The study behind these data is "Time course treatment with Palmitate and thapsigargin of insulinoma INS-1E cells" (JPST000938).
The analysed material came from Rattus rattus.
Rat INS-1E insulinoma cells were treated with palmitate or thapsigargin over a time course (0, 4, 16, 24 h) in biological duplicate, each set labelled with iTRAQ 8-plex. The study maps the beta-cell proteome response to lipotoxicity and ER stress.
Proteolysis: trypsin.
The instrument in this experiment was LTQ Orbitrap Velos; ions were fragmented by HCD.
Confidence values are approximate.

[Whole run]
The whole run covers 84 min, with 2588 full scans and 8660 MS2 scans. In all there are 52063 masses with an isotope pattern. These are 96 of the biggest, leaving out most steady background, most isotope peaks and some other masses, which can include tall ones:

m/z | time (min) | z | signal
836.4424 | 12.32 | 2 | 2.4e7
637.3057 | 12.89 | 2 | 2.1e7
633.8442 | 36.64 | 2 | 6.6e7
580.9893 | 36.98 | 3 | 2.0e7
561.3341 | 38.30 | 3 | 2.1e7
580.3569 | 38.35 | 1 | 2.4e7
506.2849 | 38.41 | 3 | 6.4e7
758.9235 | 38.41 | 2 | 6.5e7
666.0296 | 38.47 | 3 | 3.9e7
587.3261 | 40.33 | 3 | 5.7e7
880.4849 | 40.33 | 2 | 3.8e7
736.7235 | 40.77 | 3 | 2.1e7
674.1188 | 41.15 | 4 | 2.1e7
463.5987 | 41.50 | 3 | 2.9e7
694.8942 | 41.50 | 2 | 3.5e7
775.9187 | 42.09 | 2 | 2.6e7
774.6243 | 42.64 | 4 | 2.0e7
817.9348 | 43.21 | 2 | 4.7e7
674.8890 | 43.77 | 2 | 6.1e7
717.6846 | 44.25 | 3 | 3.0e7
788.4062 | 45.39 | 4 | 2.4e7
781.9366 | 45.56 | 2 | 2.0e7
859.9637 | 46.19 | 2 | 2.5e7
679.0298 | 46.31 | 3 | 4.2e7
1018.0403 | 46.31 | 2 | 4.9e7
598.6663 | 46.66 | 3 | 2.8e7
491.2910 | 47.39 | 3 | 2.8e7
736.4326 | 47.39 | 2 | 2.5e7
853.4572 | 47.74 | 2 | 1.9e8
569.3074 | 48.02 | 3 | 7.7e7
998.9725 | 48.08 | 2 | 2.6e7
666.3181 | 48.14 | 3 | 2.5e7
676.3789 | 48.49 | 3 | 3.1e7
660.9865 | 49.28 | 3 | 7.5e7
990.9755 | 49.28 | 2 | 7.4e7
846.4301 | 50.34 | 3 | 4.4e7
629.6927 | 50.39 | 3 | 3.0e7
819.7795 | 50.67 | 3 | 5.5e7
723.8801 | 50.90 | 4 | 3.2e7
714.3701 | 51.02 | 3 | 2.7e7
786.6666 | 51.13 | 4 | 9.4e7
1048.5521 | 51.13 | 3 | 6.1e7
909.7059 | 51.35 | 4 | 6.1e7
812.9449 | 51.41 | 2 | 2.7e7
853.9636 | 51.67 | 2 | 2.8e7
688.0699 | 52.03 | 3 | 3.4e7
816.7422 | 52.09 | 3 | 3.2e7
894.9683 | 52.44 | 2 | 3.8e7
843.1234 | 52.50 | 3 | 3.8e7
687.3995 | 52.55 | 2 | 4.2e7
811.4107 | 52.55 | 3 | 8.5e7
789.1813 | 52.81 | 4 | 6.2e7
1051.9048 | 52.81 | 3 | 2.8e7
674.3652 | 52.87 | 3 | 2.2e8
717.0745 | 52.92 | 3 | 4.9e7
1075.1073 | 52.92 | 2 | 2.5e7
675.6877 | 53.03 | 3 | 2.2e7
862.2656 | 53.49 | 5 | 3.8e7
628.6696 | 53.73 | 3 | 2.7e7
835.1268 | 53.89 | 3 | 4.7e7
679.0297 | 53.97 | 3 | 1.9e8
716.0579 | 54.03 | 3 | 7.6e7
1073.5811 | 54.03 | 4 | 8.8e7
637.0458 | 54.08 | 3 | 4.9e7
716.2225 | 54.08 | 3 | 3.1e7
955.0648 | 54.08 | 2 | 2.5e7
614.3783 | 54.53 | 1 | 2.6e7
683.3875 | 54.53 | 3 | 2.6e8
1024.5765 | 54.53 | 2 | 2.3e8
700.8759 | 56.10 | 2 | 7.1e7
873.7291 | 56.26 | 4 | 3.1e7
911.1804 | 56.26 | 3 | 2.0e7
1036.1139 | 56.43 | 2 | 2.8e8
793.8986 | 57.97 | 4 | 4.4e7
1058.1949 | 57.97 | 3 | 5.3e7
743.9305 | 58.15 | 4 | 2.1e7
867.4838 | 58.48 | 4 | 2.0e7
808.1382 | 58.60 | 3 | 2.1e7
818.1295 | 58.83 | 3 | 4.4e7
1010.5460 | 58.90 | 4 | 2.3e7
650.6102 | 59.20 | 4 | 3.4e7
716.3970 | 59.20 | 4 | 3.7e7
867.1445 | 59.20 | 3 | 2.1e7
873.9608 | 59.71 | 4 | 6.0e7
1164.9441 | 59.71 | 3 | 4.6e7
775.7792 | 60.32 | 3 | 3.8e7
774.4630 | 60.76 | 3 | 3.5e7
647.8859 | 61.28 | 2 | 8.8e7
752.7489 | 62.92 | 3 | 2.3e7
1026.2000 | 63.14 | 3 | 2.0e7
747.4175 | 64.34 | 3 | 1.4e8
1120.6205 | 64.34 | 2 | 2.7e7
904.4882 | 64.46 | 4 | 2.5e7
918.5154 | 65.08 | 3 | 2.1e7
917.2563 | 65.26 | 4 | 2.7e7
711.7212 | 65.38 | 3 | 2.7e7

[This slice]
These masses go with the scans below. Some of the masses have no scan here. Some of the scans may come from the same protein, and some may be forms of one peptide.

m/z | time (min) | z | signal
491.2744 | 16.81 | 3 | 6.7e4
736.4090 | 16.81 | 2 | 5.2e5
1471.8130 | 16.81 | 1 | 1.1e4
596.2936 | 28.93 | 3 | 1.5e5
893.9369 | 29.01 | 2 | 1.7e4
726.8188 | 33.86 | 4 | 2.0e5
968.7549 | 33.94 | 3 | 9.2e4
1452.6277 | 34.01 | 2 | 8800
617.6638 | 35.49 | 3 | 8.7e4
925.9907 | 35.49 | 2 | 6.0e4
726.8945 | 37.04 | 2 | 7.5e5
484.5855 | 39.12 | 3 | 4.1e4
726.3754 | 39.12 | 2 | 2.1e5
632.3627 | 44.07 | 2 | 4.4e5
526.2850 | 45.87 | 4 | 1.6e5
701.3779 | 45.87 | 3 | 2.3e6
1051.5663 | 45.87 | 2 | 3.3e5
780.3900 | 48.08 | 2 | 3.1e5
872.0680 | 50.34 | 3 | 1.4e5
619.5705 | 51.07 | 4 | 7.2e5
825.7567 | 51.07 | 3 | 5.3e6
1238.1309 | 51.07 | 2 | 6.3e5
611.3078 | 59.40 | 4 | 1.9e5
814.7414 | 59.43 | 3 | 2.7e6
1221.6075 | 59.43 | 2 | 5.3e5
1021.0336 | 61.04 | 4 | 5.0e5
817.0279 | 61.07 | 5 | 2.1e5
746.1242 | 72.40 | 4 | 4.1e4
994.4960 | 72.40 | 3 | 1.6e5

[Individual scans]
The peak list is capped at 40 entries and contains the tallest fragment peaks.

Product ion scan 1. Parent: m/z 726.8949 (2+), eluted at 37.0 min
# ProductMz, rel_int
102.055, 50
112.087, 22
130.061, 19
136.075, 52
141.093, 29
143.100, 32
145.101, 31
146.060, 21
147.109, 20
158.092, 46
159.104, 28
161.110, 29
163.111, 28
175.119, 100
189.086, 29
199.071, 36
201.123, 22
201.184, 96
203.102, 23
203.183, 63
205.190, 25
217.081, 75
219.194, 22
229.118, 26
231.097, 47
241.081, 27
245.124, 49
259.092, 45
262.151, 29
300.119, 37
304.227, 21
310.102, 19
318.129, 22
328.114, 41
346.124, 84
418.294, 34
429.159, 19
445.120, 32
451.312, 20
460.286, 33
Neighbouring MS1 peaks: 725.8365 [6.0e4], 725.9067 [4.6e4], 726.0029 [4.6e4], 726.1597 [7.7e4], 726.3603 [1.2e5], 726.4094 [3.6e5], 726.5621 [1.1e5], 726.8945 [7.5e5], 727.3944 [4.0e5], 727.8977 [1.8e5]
Ions assigned:
175.119,y1
262.151,y2
460.286,y4
418.294,b1
158.092,y1-NH3
245.124,y2-NH3
102.055,imm. E
112.087,imm. R-NH3
Peptide call: (+304.21)-ITESEEVVSR
How sure: 90%

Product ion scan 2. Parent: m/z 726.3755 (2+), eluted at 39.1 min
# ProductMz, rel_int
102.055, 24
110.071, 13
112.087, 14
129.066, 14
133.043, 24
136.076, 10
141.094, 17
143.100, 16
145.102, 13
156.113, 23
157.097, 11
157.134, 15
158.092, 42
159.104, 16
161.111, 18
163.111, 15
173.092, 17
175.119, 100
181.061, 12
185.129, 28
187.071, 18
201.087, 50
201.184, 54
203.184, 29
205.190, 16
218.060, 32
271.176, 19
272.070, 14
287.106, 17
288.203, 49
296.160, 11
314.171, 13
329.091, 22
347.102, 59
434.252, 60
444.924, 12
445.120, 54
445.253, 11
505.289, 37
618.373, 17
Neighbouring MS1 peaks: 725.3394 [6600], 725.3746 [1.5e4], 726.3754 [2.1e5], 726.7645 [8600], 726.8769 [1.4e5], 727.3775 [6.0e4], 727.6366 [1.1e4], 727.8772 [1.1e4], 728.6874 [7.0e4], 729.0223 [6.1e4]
Ions assigned:
175.119,y1
288.203,y2
434.252,b1
505.289,b2
618.373,b3
158.092,y1-NH3
271.176,y2-NH3
296.160,int(LAE-H2O)
314.171,int(LAE)
329.091,int(EC(+57.02)G-H2O)
347.102,int(EC(+57.02)G)
102.055,imm. E
112.087,imm. R-NH3
133.043,imm. C(cam)
Peptide call: (+304.21)-EALAEC(+57.02)GELR
How sure: 99%

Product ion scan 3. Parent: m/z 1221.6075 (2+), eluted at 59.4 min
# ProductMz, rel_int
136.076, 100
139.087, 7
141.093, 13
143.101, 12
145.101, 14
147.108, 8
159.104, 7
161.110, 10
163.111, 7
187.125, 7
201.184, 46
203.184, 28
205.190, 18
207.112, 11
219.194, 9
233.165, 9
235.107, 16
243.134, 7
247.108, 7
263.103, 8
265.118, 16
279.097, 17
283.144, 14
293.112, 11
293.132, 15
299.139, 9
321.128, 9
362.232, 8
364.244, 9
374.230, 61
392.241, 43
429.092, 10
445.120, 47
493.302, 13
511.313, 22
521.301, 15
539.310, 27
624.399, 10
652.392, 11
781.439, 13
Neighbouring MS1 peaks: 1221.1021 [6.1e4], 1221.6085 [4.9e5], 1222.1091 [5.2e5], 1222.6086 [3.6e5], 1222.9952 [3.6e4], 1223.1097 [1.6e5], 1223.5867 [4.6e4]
Ions assigned:
392.241,b1
539.310,b2
652.392,b3
781.439,b4
521.301,b2-H2O
364.244,a1
511.313,a2
624.399,a3
136.076,imm. Y
Peptide call: (+304.21)-SFLEYYDFYEVAC(+57.02)K(+304.21)
How sure: 90%

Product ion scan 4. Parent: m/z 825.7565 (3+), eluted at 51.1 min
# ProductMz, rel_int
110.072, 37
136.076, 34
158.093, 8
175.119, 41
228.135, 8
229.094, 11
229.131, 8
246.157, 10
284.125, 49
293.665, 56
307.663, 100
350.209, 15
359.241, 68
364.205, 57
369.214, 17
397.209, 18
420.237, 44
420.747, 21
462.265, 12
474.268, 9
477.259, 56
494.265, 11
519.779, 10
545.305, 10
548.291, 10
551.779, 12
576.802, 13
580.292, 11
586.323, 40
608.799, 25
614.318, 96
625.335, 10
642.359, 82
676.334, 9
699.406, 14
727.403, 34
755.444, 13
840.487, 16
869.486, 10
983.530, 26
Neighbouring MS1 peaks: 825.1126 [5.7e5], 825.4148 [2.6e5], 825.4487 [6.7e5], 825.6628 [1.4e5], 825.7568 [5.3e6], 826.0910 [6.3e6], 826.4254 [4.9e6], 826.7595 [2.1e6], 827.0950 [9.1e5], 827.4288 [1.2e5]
Ions assigned:
175.119,y1
246.157,y2
359.241,y3
474.268,y4
545.305,y5
642.359,y6
755.444,y7
869.486,y8
983.530,y9
420.237,b1
477.259,b2
614.318,b3
307.663,b3++
727.403,b4
364.205,b4++
840.487,b5
420.747,b5++
494.265,b6++
551.779,b7++
580.292,b8++
608.799,b9++
158.093,y1-NH3
229.131,y2-NH3
625.335,y6-NH3
369.214,y7-H2O++
586.323,a3
699.406,a4
228.135,int(IN)
229.094,int(NN)
284.125,int(PAD)
397.209,int(LPAD)
110.072,imm. H
136.076,imm. Y
Peptide call: (+304.21)-DGHLLM(+15.99)DGGYINNLPADIAR
How sure: 99%

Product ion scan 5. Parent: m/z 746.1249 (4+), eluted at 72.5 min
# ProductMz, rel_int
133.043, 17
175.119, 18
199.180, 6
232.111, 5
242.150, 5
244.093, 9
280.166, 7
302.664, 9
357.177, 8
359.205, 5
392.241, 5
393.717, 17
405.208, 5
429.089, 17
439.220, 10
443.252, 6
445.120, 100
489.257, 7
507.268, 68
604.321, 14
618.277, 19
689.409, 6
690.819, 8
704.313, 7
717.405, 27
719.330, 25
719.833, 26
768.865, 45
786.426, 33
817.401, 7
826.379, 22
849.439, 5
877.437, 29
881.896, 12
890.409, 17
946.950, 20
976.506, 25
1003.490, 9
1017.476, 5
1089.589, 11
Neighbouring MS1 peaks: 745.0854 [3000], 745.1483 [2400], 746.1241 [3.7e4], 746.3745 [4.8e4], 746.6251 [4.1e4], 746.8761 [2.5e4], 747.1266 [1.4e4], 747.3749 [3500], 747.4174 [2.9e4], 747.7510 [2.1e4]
Ions assigned:
175.119,y1
405.208,y3
690.819,y11++
719.330,y12++
768.865,y13++
826.379,y14++
890.409,y15++
946.950,y16++
1003.490,y17++
392.241,b1
507.268,b2
604.321,b3
717.405,b4
877.437,b5
976.506,b6
1089.589,b7
704.313,y5-NH3
817.401,y6-NH3
1017.476,y8-NH3
618.277,y9-NH3++
881.896,y15-NH3++
489.257,b2-H2O
689.409,a4
849.439,a5
242.150,int(LQ)
244.093,int(QD)
357.177,int(LQD)
133.043,imm. C(cam)
719.833,y12++ isotope
Peptide call: (+304.21)-SDPLC(+57.02)VLLQDVGGAW(+31.99)AELC(+57.02)RTER
How sure: 85%

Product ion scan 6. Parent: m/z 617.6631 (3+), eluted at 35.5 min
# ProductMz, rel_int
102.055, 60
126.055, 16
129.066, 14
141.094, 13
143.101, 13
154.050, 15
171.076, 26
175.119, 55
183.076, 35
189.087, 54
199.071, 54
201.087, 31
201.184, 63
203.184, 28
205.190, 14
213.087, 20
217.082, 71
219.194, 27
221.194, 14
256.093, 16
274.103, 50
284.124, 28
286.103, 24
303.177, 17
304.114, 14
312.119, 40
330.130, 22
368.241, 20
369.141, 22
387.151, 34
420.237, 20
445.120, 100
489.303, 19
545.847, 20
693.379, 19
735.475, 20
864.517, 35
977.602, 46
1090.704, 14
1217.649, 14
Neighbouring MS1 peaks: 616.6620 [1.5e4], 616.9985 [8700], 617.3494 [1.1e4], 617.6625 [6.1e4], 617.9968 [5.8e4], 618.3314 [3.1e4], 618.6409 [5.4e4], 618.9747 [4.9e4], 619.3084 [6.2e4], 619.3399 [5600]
Ions assigned:
175.119,y1
303.177,y2
735.475,y3
368.241,y3++
864.517,y4
977.602,y5
489.303,y5++
545.847,y6++
201.087,b2
330.130,b3
387.151,b4
183.076,b2-H2O
312.119,b3-H2O
369.141,b4-H2O
256.093,int(SEG-H2O)
274.103,int(SEG)
286.103,int(SSE-H2O)
304.114,int(SSE)
102.055,imm. E
Peptide call: (+42.01)-ASEGASSEIIEK(+304.21)QR
How sure: 99%

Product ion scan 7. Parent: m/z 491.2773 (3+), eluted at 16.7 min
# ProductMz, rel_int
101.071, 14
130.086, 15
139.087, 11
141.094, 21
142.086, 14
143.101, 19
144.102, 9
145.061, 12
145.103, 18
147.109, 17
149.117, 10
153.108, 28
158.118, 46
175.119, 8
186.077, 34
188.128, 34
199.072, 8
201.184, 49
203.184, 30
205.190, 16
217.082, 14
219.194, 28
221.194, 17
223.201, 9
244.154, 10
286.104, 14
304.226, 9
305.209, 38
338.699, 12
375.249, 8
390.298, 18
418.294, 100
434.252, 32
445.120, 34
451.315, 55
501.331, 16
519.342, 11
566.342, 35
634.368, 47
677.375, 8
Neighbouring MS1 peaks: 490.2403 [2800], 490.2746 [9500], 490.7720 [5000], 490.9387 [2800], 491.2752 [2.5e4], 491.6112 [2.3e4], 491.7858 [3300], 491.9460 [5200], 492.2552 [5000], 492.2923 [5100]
Ions assigned:
451.315,y1
566.342,y2
418.294,b1
519.342,b2
634.368,b3
677.375,y3-NH3
338.699,y3-H2O++
501.331,b2-H2O
390.298,a1
101.071,imm. Q
305.209,cleaved tag
Peptide call: (+304.21)-ITDSGQDK(+304.21)
How sure: 99%

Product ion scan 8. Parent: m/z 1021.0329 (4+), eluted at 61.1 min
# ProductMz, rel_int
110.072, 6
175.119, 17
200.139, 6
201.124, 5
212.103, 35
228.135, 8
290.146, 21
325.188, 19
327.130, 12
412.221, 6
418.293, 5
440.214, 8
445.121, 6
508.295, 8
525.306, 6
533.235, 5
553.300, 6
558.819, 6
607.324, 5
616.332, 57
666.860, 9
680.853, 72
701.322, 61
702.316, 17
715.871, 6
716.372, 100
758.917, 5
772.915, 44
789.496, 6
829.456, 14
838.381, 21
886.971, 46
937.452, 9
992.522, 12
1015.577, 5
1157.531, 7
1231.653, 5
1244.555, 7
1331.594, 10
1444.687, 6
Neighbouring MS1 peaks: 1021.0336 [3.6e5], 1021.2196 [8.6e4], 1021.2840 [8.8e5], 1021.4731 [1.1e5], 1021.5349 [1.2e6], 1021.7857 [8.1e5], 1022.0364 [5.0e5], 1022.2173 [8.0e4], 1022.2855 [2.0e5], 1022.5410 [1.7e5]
Ions assigned:
175.119,y1
290.146,y2
533.235,y4
701.322,y6
838.381,y7
937.452,y8
1157.531,y10
1244.555,y11
1331.594,y12
1444.687,y13
418.293,b1
789.496,b4
1015.577,b6
508.295,b6++
558.819,b7++
1231.653,b8
616.332,b8++
680.853,b9++
716.372,b10++
772.915,b11++
829.456,b12++
886.971,b13++
992.522,b15++
607.324,b8-H2O++
200.139,int(NI-CO)
201.124,int(LS)
212.103,int(PN)
228.135,int(NI)
325.188,int(PNI)
327.130,int(DPN)
440.214,int(IDPN)
525.306,int(PNILS)
110.072,imm. H
702.316,y6 isotope
Peptide call: (+304.21)-IRNTPETDEALIDPNILSLNILSSGYVHPAQDDR
How sure: 99%

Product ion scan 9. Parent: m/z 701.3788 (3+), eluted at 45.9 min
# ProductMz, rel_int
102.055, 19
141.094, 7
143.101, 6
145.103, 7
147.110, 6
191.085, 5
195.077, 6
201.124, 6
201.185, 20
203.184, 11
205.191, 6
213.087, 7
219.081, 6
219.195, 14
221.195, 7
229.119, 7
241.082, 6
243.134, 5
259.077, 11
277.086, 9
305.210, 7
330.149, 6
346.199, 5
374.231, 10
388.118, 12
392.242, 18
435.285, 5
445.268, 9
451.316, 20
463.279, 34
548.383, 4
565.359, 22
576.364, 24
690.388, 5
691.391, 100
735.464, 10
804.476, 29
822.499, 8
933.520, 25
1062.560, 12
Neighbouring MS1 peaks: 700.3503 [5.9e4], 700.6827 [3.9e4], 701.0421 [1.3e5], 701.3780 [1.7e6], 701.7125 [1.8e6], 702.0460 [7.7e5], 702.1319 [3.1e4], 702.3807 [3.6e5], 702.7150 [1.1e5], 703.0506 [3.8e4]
Ions assigned:
451.316,y1
565.359,y2
735.464,y4
822.499,y5
392.242,b1
463.279,b2
576.364,b3
691.391,b4
804.476,b5
933.520,b6
1062.560,b7
445.268,b2-H2O
435.285,a2
191.085,int(M(+15.99)A-CO)
201.124,int(ID-CO)
219.081,int(M(+15.99)A)
229.119,int(ID)
243.134,int(LE)
259.077,int(EM(+15.99)-H2O)
277.086,int(EM(+15.99))
102.055,imm. E
305.210,cleaved tag
Peptide call: (+304.21)-SAIDLEEM(+15.99)ASGLNK(+304.21)
How sure: 99%

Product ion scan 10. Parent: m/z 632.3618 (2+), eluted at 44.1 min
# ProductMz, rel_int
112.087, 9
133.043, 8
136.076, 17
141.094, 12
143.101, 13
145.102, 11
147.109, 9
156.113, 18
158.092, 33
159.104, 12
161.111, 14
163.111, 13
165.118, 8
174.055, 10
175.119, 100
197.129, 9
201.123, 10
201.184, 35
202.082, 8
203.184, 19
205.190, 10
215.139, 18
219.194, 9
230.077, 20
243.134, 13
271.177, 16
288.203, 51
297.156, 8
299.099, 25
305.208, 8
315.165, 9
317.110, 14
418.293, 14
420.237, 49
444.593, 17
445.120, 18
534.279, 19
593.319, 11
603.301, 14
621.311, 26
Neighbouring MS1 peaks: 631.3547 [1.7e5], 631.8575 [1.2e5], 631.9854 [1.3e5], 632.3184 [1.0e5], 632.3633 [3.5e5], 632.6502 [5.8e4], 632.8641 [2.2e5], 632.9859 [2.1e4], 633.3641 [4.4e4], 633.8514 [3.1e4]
Ions assigned:
175.119,y1
288.203,y2
420.237,b1
534.279,b2
621.311,b3
158.092,y1-NH3
271.177,y2-NH3
603.301,b3-H2O
593.319,a3
201.123,int(SI)
202.082,int(NS)
215.139,int(LE-CO)
243.134,int(LE)
297.156,int(NSI-H2O)
315.165,int(NSI)
112.087,imm. R-NH3
305.208,cleaved tag
Peptide call: (+304.21)-DNSILEIR
How sure: 99%

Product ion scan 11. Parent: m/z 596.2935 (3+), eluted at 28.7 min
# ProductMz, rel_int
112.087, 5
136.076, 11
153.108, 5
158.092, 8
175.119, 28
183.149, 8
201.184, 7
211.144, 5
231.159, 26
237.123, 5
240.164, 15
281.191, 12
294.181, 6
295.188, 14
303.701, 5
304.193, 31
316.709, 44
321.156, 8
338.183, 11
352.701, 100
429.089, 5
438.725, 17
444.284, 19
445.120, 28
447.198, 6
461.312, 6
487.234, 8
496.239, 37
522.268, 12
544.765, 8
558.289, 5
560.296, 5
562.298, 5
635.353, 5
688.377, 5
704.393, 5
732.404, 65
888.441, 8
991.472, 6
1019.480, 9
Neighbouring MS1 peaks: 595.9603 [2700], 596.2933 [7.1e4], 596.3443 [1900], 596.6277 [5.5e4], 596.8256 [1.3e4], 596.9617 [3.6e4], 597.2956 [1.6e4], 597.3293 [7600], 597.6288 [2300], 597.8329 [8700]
Ions assigned:
175.119,y1
338.183,y2
461.312,b1
231.159,b1++
295.188,b2++
704.393,b3
352.701,b3++
438.725,b5++
991.472,b6
496.239,b6++
544.765,b7++
158.092,y1-NH3
321.156,y2-NH3
522.268,y4-CH4SO
635.353,y5-CH4SO
732.404,y6-CH4SO
1019.480,y9-CH4SO
487.234,b6-H2O++
183.149,int(PL-CO)
211.144,int(PL)
112.087,imm. R-NH3
136.076,imm. Y
Peptide call: (+304.21)-RQN(+0.98)GDDPLM(+15.99)TYR
How sure: 98%

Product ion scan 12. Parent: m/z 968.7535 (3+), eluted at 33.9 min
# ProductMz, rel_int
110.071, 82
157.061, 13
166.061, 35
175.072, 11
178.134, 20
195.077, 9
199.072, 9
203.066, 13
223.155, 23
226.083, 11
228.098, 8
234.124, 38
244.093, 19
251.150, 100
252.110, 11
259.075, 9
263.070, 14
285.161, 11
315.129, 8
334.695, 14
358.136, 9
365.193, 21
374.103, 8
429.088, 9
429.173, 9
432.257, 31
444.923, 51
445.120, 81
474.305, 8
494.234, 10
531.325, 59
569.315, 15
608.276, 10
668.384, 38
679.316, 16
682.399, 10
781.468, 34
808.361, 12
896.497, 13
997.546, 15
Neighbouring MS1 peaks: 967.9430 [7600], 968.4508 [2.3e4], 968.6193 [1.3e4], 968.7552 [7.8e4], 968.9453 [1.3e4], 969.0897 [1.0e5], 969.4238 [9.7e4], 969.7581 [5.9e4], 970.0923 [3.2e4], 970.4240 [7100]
Ions assigned:
474.305,y4
531.325,y5
668.384,y6
334.695,y6++
781.468,y7
896.497,y8
997.546,y9
251.150,b2
365.193,b3
494.234,b4
608.276,b5
679.316,b6
808.361,b7
223.155,a2
157.061,int(SS-H2O)
175.072,int(SS)
203.066,int(DS)
226.083,int(NE-H2O)
244.093,int(NE)
252.110,int(HN)
263.070,int(M(+15.99)D)
315.129,int(ENA)
358.136,int(NEN)
429.173,int(NENA)
110.071,imm. H
Peptide call: LHNENAEM(+15.99)DSDSSSSGTETDLHGSLRV
How sure: 90%

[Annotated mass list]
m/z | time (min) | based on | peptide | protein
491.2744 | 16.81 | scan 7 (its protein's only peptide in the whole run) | (+304.21)-ITDSGQDK(+304.21) | Zc3hav1 (rests on one peptide)
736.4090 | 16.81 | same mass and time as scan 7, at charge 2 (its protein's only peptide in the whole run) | (+304.21)-ITDSGQDK(+304.21) | Zc3hav1 (rests on one peptide)
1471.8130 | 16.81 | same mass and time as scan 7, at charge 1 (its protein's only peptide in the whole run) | (+304.21)-ITDSGQDK(+304.21) | Zc3hav1 (rests on one peptide)
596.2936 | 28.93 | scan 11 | (+304.21)-RQN(+0.98)GDDPLM(+15.99)TYR | Lmna
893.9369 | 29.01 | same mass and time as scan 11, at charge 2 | (+304.21)-RQN(+0.98)GDDPLM(+15.99)TYR | Lmna
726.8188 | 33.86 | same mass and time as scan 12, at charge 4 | LHNENAEM(+15.99)DSDSSSSGTETDLHGSLRV | Ube2z
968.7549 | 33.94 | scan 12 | LHNENAEM(+15.99)DSDSSSSGTETDLHGSLRV | Ube2z
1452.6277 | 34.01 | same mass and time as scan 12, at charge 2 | LHNENAEM(+15.99)DSDSSSSGTETDLHGSLRV | Ube2z
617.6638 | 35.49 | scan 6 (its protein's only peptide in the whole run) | (+42.01)-ASEGASSEIIEK(+304.21)QR | Card6 (rests on one peptide)
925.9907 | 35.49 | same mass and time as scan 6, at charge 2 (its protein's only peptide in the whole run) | (+42.01)-ASEGASSEIIEK(+304.21)QR | Card6 (rests on one peptide)
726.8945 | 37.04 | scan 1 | (+304.21)-ITESEEVVSR | Lmna
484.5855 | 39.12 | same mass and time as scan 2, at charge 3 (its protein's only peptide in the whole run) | (+304.21)-EALAEC(+57.02)GELR | Aftph (rests on one peptide)
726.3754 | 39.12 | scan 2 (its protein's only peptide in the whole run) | (+304.21)-EALAEC(+57.02)GELR | Aftph (rests on one peptide)
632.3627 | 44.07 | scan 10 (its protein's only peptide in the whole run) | (+304.21)-DNSILEIR | Flrt3 (rests on one peptide)
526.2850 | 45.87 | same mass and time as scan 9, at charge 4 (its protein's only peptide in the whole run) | (+304.21)-SAIDLEEM(+15.99)ASGLNK(+304.21) | Srp54 (rests on one peptide)
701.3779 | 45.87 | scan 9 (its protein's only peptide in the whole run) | (+304.21)-SAIDLEEM(+15.99)ASGLNK(+304.21) | Srp54 (rests on one peptide)
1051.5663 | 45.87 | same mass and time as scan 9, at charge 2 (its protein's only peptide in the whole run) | (+304.21)-SAIDLEEM(+15.99)ASGLNK(+304.21) | Srp54 (rests on one peptide)
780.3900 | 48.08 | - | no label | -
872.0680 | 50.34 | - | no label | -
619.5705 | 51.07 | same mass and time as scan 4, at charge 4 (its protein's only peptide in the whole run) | (+304.21)-DGHLLM(+15.99)DGGYINNLPADIAR | Pnpla6 (rests on one peptide)
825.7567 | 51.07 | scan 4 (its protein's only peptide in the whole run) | (+304.21)-DGHLLM(+15.99)DGGYINNLPADIAR | Pnpla6 (rests on one peptide)
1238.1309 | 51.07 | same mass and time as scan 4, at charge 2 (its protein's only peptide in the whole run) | (+304.21)-DGHLLM(+15.99)DGGYINNLPADIAR | Pnpla6 (rests on one peptide)
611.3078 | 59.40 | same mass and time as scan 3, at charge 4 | (+304.21)-SFLEYYDFYEVAC(+57.02)K(+304.21) | Ube2z
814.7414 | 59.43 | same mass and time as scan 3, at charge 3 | (+304.21)-SFLEYYDFYEVAC(+57.02)K(+304.21) | Ube2z
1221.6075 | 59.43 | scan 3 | (+304.21)-SFLEYYDFYEVAC(+57.02)K(+304.21) | Ube2z
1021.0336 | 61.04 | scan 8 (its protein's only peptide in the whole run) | (+304.21)-IRNTPETDEALIDPNILSLNILSSGYVHPAQDDR | Kif1a (rests on one peptide)
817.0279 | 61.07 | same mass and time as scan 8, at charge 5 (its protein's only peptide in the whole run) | (+304.21)-IRNTPETDEALIDPNILSLNILSSGYVHPAQDDR | Kif1a (rests on one peptide)
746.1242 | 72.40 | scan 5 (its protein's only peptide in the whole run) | (+304.21)-SDPLC(+57.02)VLLQDVGGAW(+31.99)AELC(+57.02)RTER | Cpne1 (rests on one peptide)
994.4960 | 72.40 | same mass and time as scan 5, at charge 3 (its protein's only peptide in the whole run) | (+304.21)-SDPLC(+57.02)VLLQDVGGAW(+31.99)AELC(+57.02)RTER | Cpne1 (rests on one peptide)

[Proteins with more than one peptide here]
- Scans 1 and 11: 2 peptides of Prelamin-A/C (Lmna, P48679, Rattus norvegicus). These scans cover residues 63-72 and 471-482 of its 665 residues.
- Scans 3 and 12: 2 peptides of Ubiquitin-conjugating enzyme E2 Z (Ube2z, Q3B7D1, Rattus norvegicus). These scans cover residues 276-289 and 330-356 of its 356 residues.